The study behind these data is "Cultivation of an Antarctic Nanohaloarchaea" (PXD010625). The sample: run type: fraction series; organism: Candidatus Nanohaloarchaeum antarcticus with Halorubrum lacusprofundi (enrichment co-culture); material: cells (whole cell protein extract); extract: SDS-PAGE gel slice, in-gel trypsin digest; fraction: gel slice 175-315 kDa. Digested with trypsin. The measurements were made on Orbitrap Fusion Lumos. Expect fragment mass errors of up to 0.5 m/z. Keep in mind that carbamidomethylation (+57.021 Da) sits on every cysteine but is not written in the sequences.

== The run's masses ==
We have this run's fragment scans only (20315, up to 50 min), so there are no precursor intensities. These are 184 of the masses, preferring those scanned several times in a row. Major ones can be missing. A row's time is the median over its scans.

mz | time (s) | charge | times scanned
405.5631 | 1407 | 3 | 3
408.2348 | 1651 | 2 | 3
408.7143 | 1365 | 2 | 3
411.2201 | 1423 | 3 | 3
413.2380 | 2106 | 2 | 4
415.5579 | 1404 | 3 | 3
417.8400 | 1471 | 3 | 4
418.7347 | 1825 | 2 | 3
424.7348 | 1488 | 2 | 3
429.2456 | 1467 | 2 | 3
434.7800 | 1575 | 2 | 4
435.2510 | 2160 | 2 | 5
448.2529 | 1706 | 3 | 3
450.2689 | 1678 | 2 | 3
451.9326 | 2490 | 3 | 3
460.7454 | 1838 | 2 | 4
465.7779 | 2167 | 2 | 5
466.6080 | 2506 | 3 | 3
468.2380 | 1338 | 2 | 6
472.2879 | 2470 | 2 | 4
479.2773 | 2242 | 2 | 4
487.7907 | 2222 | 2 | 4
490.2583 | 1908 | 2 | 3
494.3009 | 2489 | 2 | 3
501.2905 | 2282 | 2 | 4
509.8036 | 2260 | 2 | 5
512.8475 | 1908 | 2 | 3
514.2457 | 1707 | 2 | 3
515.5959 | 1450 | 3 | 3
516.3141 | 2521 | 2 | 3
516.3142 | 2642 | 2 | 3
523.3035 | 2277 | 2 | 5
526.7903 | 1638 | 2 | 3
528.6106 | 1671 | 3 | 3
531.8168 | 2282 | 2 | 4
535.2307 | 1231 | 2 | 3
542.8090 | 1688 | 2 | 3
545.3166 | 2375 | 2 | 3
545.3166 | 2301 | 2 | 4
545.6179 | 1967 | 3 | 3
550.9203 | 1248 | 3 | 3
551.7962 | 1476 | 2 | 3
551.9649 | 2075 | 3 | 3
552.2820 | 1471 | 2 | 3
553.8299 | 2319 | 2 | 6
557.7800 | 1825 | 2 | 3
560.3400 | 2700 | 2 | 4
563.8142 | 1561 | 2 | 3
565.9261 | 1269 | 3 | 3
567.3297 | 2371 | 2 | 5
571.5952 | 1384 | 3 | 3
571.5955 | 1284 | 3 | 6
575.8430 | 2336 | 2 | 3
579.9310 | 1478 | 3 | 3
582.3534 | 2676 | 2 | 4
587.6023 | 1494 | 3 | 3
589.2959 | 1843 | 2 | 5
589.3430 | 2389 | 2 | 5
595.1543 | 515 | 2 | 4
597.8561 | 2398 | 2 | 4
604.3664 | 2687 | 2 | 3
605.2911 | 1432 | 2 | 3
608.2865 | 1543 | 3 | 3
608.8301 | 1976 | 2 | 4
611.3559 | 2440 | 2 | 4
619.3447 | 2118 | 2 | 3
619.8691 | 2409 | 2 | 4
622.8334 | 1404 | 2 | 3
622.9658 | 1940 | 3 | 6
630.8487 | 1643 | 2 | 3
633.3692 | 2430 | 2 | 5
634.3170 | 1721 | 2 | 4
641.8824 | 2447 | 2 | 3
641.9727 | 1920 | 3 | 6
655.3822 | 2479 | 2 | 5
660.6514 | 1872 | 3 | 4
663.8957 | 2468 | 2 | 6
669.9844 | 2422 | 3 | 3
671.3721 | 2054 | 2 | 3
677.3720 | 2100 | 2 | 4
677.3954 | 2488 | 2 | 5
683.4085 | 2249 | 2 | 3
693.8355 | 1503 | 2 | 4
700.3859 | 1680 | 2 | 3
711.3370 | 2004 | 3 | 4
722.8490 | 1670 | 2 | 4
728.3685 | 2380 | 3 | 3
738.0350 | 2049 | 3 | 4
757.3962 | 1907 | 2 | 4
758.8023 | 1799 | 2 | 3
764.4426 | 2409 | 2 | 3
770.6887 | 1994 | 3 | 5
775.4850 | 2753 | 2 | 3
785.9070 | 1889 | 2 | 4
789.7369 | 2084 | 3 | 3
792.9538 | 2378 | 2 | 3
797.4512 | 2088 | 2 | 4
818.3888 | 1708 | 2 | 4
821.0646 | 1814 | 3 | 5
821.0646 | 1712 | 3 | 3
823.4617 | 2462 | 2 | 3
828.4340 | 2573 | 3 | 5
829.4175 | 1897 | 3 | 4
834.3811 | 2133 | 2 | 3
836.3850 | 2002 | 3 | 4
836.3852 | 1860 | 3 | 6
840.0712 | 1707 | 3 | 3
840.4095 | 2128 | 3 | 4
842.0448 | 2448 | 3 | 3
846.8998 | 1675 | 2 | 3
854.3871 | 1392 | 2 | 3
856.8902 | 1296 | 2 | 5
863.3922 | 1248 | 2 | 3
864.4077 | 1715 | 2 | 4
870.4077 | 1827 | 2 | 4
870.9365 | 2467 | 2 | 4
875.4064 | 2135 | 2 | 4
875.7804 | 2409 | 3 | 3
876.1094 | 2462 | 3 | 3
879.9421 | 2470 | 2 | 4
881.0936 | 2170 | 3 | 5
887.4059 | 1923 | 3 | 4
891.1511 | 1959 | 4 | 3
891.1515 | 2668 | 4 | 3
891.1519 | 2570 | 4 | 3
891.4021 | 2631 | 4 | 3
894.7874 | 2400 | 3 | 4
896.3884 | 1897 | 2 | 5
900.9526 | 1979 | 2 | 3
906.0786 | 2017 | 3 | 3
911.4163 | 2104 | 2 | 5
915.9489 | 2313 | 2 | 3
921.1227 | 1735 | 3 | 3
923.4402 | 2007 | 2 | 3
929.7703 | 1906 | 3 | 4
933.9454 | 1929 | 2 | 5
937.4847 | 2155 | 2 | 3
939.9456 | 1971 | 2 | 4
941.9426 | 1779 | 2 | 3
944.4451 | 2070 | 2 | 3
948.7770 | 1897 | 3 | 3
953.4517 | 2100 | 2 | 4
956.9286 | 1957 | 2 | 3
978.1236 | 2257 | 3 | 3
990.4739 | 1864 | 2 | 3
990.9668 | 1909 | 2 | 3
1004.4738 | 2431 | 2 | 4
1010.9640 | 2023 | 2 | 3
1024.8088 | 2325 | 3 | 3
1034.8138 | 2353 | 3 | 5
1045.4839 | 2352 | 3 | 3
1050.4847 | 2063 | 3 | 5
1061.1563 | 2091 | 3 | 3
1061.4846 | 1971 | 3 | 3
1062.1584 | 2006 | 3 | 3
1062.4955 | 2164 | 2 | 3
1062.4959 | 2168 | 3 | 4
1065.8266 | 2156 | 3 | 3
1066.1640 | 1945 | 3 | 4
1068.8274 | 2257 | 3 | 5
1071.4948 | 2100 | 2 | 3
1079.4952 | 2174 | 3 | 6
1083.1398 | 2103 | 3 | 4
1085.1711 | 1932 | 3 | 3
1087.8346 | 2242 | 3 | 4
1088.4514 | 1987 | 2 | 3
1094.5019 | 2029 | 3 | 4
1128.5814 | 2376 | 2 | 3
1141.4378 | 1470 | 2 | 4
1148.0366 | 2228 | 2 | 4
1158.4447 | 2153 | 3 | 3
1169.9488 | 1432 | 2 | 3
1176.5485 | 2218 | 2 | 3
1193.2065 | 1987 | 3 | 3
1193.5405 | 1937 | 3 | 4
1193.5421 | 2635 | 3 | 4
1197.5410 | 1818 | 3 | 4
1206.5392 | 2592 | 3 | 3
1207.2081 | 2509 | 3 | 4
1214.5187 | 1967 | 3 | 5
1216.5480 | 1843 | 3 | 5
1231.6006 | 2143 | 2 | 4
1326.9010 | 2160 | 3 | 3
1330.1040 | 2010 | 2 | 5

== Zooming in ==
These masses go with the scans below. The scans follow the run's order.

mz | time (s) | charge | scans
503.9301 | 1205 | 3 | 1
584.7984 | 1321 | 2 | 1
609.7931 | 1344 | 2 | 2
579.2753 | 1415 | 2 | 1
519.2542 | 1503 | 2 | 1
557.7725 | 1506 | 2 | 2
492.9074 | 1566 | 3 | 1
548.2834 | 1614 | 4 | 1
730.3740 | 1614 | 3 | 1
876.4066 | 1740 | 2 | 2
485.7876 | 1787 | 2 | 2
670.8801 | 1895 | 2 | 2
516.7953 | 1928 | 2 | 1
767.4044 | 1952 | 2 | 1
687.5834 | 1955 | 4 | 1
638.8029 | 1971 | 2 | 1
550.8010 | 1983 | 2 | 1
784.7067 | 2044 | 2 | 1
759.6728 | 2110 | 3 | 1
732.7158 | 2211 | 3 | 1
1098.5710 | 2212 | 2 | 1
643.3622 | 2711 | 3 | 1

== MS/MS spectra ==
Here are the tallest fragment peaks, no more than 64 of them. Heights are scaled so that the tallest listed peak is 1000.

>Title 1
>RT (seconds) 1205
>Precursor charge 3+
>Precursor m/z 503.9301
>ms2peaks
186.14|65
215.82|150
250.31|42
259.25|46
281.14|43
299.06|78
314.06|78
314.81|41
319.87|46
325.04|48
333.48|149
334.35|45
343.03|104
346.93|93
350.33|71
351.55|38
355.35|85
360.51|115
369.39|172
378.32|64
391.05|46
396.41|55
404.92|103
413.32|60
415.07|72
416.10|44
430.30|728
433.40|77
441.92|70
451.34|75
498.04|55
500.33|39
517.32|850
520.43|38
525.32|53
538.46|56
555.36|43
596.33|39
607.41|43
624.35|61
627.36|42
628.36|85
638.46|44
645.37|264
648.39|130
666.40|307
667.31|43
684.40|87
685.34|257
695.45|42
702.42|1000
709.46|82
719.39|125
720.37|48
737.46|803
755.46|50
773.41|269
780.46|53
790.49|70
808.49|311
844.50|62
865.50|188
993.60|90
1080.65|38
Rank 1: LVHTSQAAGQSPSAR [secure]
What each peak is: y4+ 430.30 | y4++ 215.82 | y5+ 517.32 | y5++ 259.25 | y6+ 645.37 | y7+ 702.42 | y8+ 773.41 | y9+ 844.50 | b3+ 350.33 | b4+ 451.34 | b5+ 538.46 | b6+ 666.40 | b7+ 737.46 | b7++ 369.39 | b8+ 808.49 | b8++ 404.92 | b9+ 865.50 | b10+ 993.60 | b11+ 1080.65 | y5-NH3+ 500.33 | y6-H2O+ 627.36 | y6-NH3+ 628.36 | y7-H2O+ 684.40 | y7-NH3+ 685.34 | y8-H2O+ 755.46 | b5-H2O+ 520.43 | b6-H2O+ 648.39 | b7-H2O+ 719.39 | b7-H2O++ 360.51 | b8-H2O+ 790.49 | a6+ 638.46 | a7+ 709.46 | b6+ isotope 667.31 | b7-H2O+ isotope 720.37

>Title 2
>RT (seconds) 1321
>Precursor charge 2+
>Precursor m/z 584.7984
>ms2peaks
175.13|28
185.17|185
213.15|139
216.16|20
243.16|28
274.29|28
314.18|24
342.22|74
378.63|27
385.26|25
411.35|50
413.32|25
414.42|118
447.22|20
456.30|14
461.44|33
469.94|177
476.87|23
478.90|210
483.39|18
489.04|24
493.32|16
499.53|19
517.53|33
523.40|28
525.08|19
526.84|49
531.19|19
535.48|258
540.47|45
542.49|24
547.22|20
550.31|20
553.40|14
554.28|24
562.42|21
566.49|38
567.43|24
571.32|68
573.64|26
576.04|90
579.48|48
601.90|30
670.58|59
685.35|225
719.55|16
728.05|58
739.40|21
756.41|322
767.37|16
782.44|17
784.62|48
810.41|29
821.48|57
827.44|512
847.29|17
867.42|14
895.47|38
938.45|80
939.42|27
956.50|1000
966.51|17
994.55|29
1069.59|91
Rank 1: VLEAANCHVR [secure]
What each peak is: y1+ 175.13 | y2+ 274.29 | y3+ 411.35 | y4+ 571.32 | y5+ 685.35 | y6+ 756.41 | y7+ 827.44 | y7++ 414.42 | y8+ 956.50 | y8++ 478.90 | y9+ 1069.59 | y9++ 535.48 | b2+ 213.15 | b3+ 342.22 | b4+ 413.32 | b8+ 895.47 | b9+ 994.55 | y4-NH3+ 554.28 | y6-NH3+ 739.40 | y7-NH3+ 810.41 | y8-H2O+ 938.45 | y8-H2O++ 469.94 | a2+ 185.17 | a3+ 314.18 | a4+ 385.26 | p-H2O++ 576.04

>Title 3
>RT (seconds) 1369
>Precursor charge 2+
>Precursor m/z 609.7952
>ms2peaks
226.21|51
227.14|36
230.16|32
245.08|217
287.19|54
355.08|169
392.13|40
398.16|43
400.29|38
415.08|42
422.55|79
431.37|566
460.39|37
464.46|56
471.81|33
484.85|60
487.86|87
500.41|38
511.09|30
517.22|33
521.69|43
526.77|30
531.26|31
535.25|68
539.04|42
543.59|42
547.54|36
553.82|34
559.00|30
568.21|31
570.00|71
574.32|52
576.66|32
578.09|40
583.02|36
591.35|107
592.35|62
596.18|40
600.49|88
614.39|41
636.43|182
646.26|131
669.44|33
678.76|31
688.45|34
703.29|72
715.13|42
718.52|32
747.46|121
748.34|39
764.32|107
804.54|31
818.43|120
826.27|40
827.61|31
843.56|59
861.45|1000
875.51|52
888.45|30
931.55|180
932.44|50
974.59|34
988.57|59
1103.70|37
Rank 1: EDIPQTASETK [secure]
What each peak is: y5+ 535.25 | y6+ 636.43 | y7+ 764.32 | y8+ 861.45 | y8++ 431.37 | y9+ 974.59 | y9++ 487.86 | b2+ 245.08 | y2-H2O+ 230.16 | y5-H2O+ 517.22 | y7-NH3+ 747.46 | p-H2O++ 600.49 | y7-NH3+ isotope 748.34

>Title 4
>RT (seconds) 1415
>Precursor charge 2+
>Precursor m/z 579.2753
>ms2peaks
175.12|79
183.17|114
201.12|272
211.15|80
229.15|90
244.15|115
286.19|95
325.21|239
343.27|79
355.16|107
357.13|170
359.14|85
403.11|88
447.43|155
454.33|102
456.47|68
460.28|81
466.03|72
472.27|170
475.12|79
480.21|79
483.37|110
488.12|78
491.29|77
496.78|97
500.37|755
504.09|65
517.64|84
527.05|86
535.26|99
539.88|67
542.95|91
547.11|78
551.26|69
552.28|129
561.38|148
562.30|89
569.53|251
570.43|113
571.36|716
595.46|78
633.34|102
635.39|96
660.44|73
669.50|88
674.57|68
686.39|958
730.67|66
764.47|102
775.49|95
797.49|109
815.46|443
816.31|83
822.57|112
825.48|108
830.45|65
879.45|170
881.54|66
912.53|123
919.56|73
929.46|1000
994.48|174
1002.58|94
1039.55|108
Rank 1: EVNEDAPIDR [secure]
What each peak is: y1+ 175.12 | y4+ 500.37 | y5+ 571.36 | y5++ 286.19 | y6+ 686.39 | y7+ 815.46 | y8+ 929.46 | b2+ 229.15 | b3+ 343.27 | b4+ 472.27 | b2-H2O+ 211.15 | b3-H2O+ 325.21 | b4-H2O+ 454.33 | a2+ 201.12 | y7+ isotope 816.31

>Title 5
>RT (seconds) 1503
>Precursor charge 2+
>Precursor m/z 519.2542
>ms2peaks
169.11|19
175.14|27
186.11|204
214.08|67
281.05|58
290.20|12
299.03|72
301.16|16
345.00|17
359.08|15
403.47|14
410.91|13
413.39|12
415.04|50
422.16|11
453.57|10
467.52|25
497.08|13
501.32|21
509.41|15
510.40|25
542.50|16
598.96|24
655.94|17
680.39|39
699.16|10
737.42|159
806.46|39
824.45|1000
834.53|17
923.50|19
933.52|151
Rank 1: NVSGYNLDR [secure]
What each peak is: y1+ 175.14 | y2+ 290.20 | y5+ 680.39 | y6+ 737.42 | y7+ 824.45 | b2+ 214.08 | y7-H2O+ 806.46 | a2+ 186.11 | p-H2O++ 510.40

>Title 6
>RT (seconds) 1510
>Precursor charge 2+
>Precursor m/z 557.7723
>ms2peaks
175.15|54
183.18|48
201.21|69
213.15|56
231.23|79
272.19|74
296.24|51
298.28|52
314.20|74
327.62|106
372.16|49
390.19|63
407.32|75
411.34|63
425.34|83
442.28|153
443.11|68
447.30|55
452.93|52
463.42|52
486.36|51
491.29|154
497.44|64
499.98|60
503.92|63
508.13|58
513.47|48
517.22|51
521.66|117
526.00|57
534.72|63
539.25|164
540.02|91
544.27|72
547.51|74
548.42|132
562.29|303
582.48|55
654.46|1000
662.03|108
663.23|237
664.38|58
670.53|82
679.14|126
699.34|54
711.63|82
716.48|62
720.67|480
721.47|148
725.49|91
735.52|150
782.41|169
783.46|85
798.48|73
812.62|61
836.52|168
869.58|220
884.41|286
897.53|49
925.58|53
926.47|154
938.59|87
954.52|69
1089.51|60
Rank 1: ETTEPDGLPR [probable]
What each peak is: y1+ 175.15 | y2+ 272.19 | y4+ 442.28 | y6+ 654.46 | y6++ 327.62 | y8+ 884.41 | b2+ 231.23 | y4-NH3+ 425.34 | y5-H2O+ 539.25 | b2-H2O+ 213.15 | b3-H2O+ 314.20

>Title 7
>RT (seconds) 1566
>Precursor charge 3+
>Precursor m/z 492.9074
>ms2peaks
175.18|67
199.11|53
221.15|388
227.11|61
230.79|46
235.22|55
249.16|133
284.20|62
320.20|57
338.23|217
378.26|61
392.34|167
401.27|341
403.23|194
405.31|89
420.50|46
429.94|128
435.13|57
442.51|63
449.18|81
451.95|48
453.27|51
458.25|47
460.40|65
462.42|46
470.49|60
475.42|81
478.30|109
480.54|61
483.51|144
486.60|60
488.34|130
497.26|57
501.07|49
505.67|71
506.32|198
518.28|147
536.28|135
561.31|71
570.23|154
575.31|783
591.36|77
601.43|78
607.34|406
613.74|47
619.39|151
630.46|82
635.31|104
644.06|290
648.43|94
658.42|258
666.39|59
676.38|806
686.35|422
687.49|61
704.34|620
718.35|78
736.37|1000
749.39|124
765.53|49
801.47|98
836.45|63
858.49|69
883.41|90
Rank 1: EAHPALGPEGDLDR [secure]
What each peak is: y1+ 175.18 | y3+ 403.23 | y4+ 518.28 | y5+ 575.31 | y6+ 704.34 | y7+ 801.47 | y7++ 401.27 | y8+ 858.49 | y8++ 429.94 | y11++ 570.23 | b3+ 338.23 | b5+ 506.32 | b6+ 619.39 | b7+ 676.38 | b9++ 451.95 | y6-H2O+ 686.35 | y7-H2O++ 392.34 | b3-H2O+ 320.20 | b5-H2O+ 488.34 | b6-H2O+ 601.43 | a5+ 478.30 | a6+ 591.36 | y6-H2O+ isotope 687.49

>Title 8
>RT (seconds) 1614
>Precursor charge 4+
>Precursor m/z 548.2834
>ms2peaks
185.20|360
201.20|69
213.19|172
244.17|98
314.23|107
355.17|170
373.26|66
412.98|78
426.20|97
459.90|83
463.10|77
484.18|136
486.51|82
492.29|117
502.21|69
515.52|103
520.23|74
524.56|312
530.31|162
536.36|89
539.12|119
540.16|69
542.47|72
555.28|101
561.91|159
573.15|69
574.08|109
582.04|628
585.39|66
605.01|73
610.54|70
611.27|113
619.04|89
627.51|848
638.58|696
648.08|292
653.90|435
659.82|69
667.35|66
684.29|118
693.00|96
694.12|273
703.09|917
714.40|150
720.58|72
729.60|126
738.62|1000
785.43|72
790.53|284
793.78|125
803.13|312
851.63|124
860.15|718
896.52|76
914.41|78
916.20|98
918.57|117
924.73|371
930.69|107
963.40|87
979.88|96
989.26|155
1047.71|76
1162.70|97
Rank 1: LVEENEAEIDEKYPNLKR picked at isotope +1 [secure]
What each peak is: y4+ 530.31 | y5+ 627.51 | y6+ 790.53 | y7+ 918.57 | y7++ 459.90 | y8+ 1047.71 | y8++ 524.56 | y9+ 1162.70 | y9++ 582.04 | y10++ 638.58 | y10+++ 426.20 | y11++ 703.09 | y12++ 738.62 | y13++ 803.13 | y14++ 860.15 | y15++ 924.73 | y16++ 989.26 | y16+++ 659.82 | y17+++ 693.00 | b2+ 213.19 | b5+ 585.39 | b6+ 714.40 | b7+ 785.43 | b8+ 914.41 | y11-H2O++ 694.12 | y12-H2O++ 729.60 | b8-H2O+ 896.52 | a2+ 185.20 | a3+ or y5++ 314.23

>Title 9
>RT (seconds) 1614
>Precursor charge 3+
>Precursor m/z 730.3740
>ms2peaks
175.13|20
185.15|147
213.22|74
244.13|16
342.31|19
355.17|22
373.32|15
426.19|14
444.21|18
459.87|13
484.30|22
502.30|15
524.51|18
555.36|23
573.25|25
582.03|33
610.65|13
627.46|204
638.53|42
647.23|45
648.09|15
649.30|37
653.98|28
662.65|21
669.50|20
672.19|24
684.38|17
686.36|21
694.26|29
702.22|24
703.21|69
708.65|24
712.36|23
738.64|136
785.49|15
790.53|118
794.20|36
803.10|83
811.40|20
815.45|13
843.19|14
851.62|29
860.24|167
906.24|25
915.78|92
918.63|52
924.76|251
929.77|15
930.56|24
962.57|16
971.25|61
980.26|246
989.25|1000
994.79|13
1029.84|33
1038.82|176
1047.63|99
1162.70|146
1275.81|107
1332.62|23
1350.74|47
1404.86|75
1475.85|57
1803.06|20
Rank 1: LVEENEAEIDEKYPNLKR [secure]
What each peak is: y5+ 627.46 | y6+ 790.53 | y7+ 918.63 | y8+ 1047.63 | y9+ 1162.70 | y9++ 582.03 | y10+ 1275.81 | y10++ 638.53 | y11+ 1404.86 | y11++ 703.21 | y12+ 1475.85 | y12++ 738.64 | y13++ 803.10 | y14++ 860.24 | y15++ 924.76 | y16++ 989.25 | y17++ 1038.82 | b2+ 213.22 | b3+ 342.31 | b7+ 785.49 | y13-H2O++ 794.20 | y15-H2O++ 915.78 | y16-H2O++ 980.26 | a2+ 185.15 | a6+ 686.36

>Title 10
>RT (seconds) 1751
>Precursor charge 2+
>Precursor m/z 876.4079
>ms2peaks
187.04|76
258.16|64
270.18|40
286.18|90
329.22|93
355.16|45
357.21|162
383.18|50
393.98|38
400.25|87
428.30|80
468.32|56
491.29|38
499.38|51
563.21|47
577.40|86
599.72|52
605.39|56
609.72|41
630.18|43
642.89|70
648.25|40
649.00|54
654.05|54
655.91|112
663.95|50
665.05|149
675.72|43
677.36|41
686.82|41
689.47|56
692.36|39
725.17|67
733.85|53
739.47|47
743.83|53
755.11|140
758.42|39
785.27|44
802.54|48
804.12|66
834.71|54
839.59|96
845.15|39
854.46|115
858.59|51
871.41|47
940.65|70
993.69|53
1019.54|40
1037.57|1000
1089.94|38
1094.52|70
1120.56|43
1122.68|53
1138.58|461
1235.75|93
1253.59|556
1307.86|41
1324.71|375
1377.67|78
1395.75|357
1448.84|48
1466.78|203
Rank 1: DAVAAADTPTFDTATER [secure]
What each peak is: y5+ 577.40 | y6+ 692.36 | y7+ 839.59 | y8+ 940.65 | y9+ 1037.57 | y10+ 1138.58 | y11+ 1253.59 | y12+ 1324.71 | y13+ 1395.75 | y14+ 1466.78 | b2+ 187.04 | b3+ 286.18 | b4+ 357.21 | b5+ 428.30 | b6+ 499.38 | y9-H2O+ 1019.54 | y10-H2O+ 1120.56 | y11-H2O+ 1235.75 | y13-H2O+ 1377.67 | a3+ 258.16 | a4+ 329.22 | a5+ 400.25

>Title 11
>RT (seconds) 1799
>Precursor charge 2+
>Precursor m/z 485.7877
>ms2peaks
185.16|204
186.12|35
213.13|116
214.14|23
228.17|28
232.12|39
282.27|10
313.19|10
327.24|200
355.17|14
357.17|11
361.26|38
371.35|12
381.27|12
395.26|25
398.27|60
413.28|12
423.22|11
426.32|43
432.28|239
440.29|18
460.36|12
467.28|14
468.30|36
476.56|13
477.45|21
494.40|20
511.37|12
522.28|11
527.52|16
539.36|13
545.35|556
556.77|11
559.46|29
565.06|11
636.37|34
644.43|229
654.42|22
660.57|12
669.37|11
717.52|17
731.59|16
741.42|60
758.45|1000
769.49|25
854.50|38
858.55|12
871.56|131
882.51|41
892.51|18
Rank 1: VLNVLAEGR [secure]
What each peak is: y2+ 232.12 | y3+ 361.26 | y4+ 432.28 | y5+ 545.35 | y6+ 644.43 | y7+ 758.45 | y8+ 871.56 | b2+ 213.13 | b3+ 327.24 | b4+ 426.32 | y7-NH3+ 741.42 | y8-NH3+ 854.50 | a2+ 185.16 | a4+ 398.27

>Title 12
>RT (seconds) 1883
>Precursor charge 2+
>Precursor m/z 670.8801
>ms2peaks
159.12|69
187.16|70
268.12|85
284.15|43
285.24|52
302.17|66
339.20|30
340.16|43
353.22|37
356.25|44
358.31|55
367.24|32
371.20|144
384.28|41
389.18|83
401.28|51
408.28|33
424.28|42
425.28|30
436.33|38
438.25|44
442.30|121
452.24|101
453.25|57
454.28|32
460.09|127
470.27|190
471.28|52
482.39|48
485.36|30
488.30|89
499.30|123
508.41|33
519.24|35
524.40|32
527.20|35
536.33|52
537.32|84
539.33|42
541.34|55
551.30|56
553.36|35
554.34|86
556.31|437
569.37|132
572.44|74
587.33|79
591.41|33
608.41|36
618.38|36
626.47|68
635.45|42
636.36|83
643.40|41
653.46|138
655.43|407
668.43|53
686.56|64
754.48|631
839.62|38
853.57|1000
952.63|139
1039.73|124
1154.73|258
Rank 1: SVDSVVVVGGGPIR [secure]
What each peak is: y4+ 442.30 | y5+ 499.30 | y6+ 556.31 | y7+ 655.43 | y8+ 754.48 | y9+ 853.57 | y10+ 952.63 | y11+ 1039.73 | y12+ 1154.73 | b2+ 187.16 | b3+ 302.17 | b4+ 389.18 | b5+ 488.30 | b6+ 587.33 | y3-H2O+ 367.24 | y4-H2O+ 424.28 | y5-NH3+ 482.39 | y6-NH3+ 539.33 | b3-H2O+ 284.15 | b4-H2O+ 371.20 | b5-H2O+ 470.27 | b6-H2O+ 569.37 | b7-H2O+ 668.43 | a2+ 159.12

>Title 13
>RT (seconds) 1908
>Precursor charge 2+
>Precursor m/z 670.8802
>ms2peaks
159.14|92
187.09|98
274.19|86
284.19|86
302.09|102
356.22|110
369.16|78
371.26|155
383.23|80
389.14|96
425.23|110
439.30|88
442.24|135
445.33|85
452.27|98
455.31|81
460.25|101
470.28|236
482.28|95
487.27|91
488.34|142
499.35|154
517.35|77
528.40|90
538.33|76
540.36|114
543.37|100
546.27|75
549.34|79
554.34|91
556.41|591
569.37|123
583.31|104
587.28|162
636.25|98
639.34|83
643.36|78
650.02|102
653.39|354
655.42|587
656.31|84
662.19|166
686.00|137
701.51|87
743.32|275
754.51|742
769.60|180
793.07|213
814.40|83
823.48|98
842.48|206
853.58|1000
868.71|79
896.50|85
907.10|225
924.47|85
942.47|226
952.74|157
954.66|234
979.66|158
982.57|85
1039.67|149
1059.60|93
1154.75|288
Same precursor as scan 12 and at about the same time. The peaks in common include scan 12's y5+, y6+, y7+, y8+, y9+, y10+, y11+ and y12+.
Rank 1: SVDSVVVVGGGPIR [secure]
What each peak is: y4+ 442.24 | y5+ 499.35 | y6+ 556.41 | y7+ 655.42 | y8+ 754.51 | y9+ 853.58 | y10+ 952.74 | y11+ 1039.67 | y12+ 1154.75 | b2+ 187.09 | b3+ 302.09 | b4+ 389.14 | b5+ 488.34 | b6+ 587.28 | b9+ 842.48 | y5-NH3+ 482.28 | y6-H2O+ 538.33 | b3-H2O+ 284.19 | b4-H2O+ 371.26 | b5-H2O+ 470.28 | b6-H2O+ 569.37 | a2+ 159.14 | a3+ 274.19 | a5+ 460.25 | p-H2O++ 662.19 | y7+ isotope 656.31

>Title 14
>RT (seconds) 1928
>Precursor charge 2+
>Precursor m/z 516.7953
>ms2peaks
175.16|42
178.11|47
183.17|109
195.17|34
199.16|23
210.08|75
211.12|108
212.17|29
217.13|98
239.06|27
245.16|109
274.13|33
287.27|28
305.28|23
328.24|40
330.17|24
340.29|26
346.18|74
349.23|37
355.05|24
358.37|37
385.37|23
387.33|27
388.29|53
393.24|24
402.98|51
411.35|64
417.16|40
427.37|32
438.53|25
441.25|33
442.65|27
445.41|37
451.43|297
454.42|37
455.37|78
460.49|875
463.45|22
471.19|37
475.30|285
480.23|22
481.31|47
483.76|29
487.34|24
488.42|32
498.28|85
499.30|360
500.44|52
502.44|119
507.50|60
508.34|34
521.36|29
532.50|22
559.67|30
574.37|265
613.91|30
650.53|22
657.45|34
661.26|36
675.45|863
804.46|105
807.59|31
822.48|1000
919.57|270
Rank 1: LPFTVSVNR [secure]
What each peak is: y1+ 175.16 | y3+ 388.29 | y4+ 475.30 | y5+ 574.37 | y6+ 675.45 | y7+ 822.48 | y8+ 919.57 | y8++ 460.49 | b2+ 211.12 | b3+ 358.37 | y6-H2O+ 657.45 | y7-H2O+ 804.46 | y8-H2O++ 451.43 | b3-H2O+ 340.29 | b4-H2O+ 441.25 | a2+ 183.17 | a3+ 330.17

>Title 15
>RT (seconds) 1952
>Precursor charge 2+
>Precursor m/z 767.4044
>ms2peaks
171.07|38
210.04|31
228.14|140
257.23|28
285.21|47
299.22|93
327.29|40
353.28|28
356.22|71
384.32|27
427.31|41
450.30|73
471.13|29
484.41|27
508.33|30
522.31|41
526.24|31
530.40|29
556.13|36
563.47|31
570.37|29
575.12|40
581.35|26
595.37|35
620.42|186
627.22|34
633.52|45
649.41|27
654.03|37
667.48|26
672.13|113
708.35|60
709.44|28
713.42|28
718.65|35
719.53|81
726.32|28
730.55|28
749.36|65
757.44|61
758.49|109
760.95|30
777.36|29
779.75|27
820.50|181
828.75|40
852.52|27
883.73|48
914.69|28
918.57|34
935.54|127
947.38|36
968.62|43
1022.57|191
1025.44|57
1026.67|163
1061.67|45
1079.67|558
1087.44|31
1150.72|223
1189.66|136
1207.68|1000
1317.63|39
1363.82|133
Rank 1: VAGVGAGSDTVGLFQR [secure]
What each peak is: y3+ 450.30 | y4+ 563.47 | y5+ 620.42 | y6+ 719.53 | y7+ 820.50 | y8+ 935.54 | y9+ 1022.57 | y10+ 1079.67 | y11+ 1150.72 | y12+ 1207.68 | y13++ 654.03 | y14+ 1363.82 | b2+ 171.07 | b3+ 228.14 | b4+ 327.29 | b5+ 384.32 | y2-H2O+ 285.21 | y8-NH3+ 918.57 | y10-H2O+ 1061.67 | y12-H2O+ 1189.66 | b8-H2O+ 581.35 | a4+ 299.22 | a5+ 356.22 | a6+ 427.31 | a7+ 484.41 | p-H2O++ 758.49

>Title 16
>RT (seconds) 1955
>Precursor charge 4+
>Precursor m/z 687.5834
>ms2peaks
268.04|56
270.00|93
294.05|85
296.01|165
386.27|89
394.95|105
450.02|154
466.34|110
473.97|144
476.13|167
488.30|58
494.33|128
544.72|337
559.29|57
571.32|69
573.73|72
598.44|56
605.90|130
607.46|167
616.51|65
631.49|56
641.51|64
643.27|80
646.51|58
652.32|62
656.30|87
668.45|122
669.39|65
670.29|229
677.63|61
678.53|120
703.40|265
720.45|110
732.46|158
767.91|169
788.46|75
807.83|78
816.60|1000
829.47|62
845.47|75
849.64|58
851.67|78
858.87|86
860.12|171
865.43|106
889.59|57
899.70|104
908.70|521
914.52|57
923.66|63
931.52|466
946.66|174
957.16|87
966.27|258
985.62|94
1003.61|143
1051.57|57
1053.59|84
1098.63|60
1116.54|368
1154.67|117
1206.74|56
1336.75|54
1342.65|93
Rank 1: FLRDNGIDPSPAQETMERLENEGK picked at isotope +1 [secure]
What each peak is: y7+ 845.47 | y10+ 1206.74 | y11++ 668.45 | y12++ 732.46 | y13++ 767.91 | y14+++ 544.72 | y15++ 860.12 | y15+++ 573.73 | y16++ 908.70 | y17++ 966.27 | b5+ 646.51 | b6+ 703.40 | b8+ 931.52 | b8++ 466.34 | y5-NH3+ 559.29 | y16-H2O++ 899.70 | y17-H2O++ 957.16 | b8-NH3+ 914.52 | b10-NH3+ 1098.63 | a7+ 788.46 | y14++ or b7+ 816.60

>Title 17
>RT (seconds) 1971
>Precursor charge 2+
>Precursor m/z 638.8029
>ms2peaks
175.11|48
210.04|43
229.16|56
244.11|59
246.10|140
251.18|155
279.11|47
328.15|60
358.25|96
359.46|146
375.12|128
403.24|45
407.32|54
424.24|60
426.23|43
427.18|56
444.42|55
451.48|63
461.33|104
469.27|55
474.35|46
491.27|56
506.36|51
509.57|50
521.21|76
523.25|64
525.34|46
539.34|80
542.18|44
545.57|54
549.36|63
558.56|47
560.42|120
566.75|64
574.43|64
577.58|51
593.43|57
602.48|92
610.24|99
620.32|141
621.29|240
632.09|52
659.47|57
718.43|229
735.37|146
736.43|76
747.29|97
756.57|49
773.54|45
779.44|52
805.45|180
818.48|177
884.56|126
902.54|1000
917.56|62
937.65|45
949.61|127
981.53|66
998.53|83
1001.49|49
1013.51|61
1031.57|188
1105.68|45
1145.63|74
Rank 1: MNEPSPFDAIR [secure]
What each peak is: y1+ 175.11 | y4+ 474.35 | y5+ 621.29 | y6+ 718.43 | y7+ 805.45 | y7++ 403.24 | y8+ 902.54 | y9+ 1031.57 | y10+ 1145.63 | b2+ 246.10 | b3+ 375.12 | y8-H2O+ 884.56 | y9-H2O+ 1013.51 | b2-NH3+ 229.16 | b3-NH3+ 358.25 | b5-NH3+ 542.18 | y3+ or y6++ 359.46

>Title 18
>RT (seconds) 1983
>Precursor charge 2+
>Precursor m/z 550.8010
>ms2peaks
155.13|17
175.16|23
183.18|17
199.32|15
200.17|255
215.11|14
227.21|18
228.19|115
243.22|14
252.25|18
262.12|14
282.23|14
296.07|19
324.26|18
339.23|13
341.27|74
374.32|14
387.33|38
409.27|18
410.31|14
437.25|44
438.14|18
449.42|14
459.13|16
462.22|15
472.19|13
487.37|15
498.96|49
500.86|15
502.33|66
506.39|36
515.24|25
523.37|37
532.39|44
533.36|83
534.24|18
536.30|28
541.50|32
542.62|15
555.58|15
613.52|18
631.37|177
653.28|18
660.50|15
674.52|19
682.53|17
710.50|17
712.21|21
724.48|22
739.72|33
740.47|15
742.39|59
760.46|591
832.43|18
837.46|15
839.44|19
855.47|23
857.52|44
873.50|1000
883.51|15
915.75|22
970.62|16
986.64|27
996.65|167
Rank 1: NLLEEDLVR [secure]
What each peak is: y1+ 175.16 | y3+ 387.33 | y4+ 502.33 | y5+ 631.37 | y6+ 760.46 | y7+ 873.50 | y7++ 437.25 | y8+ 986.64 | b2+ 228.19 | b3+ 341.27 | y6-H2O+ 742.39 | y7-H2O+ 855.47 | a2+ 200.17

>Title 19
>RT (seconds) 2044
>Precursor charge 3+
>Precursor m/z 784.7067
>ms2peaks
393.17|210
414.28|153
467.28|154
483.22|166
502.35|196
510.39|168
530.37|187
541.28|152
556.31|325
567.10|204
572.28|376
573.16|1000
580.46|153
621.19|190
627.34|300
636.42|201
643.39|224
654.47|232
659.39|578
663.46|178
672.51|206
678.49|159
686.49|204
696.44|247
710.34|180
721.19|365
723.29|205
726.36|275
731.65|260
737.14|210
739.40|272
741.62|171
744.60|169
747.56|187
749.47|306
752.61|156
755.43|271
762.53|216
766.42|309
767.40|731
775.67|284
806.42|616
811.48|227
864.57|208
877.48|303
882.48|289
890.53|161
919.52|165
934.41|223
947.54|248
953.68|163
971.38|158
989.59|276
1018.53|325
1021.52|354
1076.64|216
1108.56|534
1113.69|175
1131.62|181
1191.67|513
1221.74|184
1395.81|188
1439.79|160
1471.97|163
Rank 1: no peptide assigned

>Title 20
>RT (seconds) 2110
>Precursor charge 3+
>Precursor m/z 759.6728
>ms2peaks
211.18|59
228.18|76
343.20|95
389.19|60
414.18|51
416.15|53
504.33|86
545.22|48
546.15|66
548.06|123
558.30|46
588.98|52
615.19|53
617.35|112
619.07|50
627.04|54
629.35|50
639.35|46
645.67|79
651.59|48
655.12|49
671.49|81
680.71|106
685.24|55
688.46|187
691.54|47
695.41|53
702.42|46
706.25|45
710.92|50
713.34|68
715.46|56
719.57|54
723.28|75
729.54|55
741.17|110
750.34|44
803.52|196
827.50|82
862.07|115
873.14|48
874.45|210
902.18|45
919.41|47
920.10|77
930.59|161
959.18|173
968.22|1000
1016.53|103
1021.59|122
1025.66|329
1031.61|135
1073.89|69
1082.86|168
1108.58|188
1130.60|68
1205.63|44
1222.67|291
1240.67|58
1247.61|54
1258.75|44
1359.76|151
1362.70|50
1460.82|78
Rank 1: LNDPDDFTHNSFADALEEAR [secure]
What each peak is: y4+ 504.33 | y5+ 617.35 | y6+ 688.46 | y7+ 803.52 | y8+ 874.45 | y9+ 1021.59 | y10+ 1108.58 | y11+ 1222.67 | y12+ 1359.76 | y12++ 680.71 | y13+ 1460.82 | y15++ 862.07 | y16++ 919.41 | y17++ 968.22 | y18++ 1025.66 | y19++ 1082.86 | b3+ 343.20 | b12++ 702.42 | y11-NH3+ 1205.63 | y17-H2O++ 959.18 | b2-NH3+ 211.18 | y12-H2O++ or y6-NH3+ 671.49 | b18++ or y18-H2O++ 1016.53

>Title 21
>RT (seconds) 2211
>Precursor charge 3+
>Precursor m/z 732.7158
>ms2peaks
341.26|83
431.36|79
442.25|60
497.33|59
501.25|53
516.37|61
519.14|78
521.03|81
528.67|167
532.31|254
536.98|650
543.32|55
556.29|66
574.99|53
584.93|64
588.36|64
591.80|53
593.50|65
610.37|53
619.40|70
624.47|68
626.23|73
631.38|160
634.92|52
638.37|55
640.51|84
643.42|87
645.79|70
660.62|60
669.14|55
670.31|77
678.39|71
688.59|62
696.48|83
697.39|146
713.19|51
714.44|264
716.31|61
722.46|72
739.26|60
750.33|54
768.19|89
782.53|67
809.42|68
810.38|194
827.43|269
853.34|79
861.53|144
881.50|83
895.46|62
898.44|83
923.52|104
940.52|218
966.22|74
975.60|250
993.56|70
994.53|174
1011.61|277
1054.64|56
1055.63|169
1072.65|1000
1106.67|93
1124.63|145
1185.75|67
Rank 1: GGGPMNEALLALPNETVTGQVK [secure]
What each peak is: y4+ 431.36 | y5+ 532.31 | y6+ 631.38 | y8+ 861.53 | y9+ 975.60 | y10+ 1072.65 | y10++ 536.98 | y11+ 1185.75 | y11++ 593.50 | b7+ 643.42 | b9+ 827.43 | b10+ 940.52 | b11+ 1011.61 | b12+ 1124.63 | y10-H2O+ 1054.64 | y10-NH3+ 1055.63 | b8-NH3+ 697.39 | b9-H2O+ 809.42 | b9-NH3+ 810.38 | b10-NH3+ 923.52 | b11-H2O+ 993.56 | b11-NH3+ 994.53 | b12-H2O+ 1106.67 | b8+ or y7-H2O+ 714.44

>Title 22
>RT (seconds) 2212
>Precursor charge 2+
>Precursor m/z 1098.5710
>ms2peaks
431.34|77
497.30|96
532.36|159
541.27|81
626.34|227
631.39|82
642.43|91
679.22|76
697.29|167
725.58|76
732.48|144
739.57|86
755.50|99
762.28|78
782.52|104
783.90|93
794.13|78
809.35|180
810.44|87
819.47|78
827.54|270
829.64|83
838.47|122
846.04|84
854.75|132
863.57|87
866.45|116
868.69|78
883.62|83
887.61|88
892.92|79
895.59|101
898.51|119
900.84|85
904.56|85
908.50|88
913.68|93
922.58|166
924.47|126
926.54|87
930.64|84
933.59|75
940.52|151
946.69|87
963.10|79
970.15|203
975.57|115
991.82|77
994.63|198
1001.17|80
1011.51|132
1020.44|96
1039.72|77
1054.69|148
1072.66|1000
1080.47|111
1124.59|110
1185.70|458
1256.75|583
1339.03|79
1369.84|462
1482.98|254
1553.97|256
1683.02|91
The same neutral mass as scan 21, in a different charge state and at about the same time. Recurring here: scan 21's b11+, b12+, y4+, y5+, y6+, y9+, y10+ and y11+.
Rank 1: GGGPMNEALLALPNETVTGQVK [secure]
What each peak is: y4+ 431.34 | y5+ 532.36 | y6+ 631.39 | y7+ 732.48 | y9+ 975.57 | y10+ 1072.66 | y11+ 1185.70 | y12+ 1256.75 | y13+ 1369.84 | y14+ 1482.98 | y15+ 1553.97 | y16+ 1683.02 | b9+ 827.54 | b10+ 940.52 | b11+ 1011.51 | b12+ 1124.59 | y10-H2O+ 1054.69 | b6-NH3+ 497.30 | b7-NH3+ 626.34 | b8-NH3+ 697.29 | b9-H2O+ 809.35 | b10-H2O+ 922.58

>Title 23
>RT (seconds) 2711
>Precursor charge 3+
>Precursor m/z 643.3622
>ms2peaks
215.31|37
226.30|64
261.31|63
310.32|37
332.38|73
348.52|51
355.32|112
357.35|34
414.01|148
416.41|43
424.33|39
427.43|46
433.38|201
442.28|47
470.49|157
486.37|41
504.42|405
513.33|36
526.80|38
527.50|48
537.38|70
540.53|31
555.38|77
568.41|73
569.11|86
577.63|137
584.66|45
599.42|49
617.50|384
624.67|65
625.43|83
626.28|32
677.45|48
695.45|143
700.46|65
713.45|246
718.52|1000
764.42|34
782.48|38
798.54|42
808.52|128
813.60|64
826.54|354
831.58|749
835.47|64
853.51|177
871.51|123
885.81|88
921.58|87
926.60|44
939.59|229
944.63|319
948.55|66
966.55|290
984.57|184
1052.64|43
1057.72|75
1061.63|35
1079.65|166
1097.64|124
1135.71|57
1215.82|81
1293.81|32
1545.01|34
Rank 1: GTPQESISALLITLATANK [secure]
What each peak is: y2+ 261.31 | y3+ 332.38 | y4+ 433.38 | y5+ 504.42 | y6+ 617.50 | y7+ 718.52 | y8+ 831.58 | y9+ 944.63 | y10+ 1057.72 | y12+ 1215.82 | y15+ 1545.01 | y17++ 885.81 | b5+ 513.33 | b7+ 713.45 | b9+ 871.51 | b10+ 984.57 | b11+ 1097.64 | y5-H2O+ 486.37 | y7-H2O+ 700.46 | y8-H2O+ 813.60 | b7-H2O+ 695.45 | b8-H2O+ 782.48 | b9-H2O+ 853.51 | b9-H2O++ 427.43 | b10-H2O+ 966.55 | b11-H2O+ 1079.65 | b11-H2O++ 540.53 | b13-H2O+ 1293.81

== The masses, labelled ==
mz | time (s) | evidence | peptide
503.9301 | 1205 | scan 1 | LVHTSQAAGQSPSAR
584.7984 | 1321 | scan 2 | VLEAANCHVR
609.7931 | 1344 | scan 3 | EDIPQTASETK
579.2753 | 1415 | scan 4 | EVNEDAPIDR
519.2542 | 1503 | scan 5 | NVSGYNLDR
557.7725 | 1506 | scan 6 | ETTEPDGLPR
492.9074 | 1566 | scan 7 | EAHPALGPEGDLDR
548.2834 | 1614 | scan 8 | LVEENEAEIDEKYPNLKR picked at isotope +1
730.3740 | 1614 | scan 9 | LVEENEAEIDEKYPNLKR
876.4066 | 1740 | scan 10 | DAVAAADTPTFDTATER
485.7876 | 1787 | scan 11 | VLNVLAEGR
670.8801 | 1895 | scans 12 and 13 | SVDSVVVVGGGPIR
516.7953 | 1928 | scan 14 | LPFTVSVNR
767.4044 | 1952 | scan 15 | VAGVGAGSDTVGLFQR
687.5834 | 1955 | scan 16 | FLRDNGIDPSPAQETMERLENEGK picked at isotope +1
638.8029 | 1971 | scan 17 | MNEPSPFDAIR
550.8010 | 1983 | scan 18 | NLLEEDLVR
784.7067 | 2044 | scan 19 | not assigned
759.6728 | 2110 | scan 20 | LNDPDDFTHNSFADALEEAR
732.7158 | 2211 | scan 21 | GGGPMNEALLALPNETVTGQVK
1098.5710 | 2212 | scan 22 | GGGPMNEALLALPNETVTGQVK
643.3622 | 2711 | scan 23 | GTPQESISALLITLATANK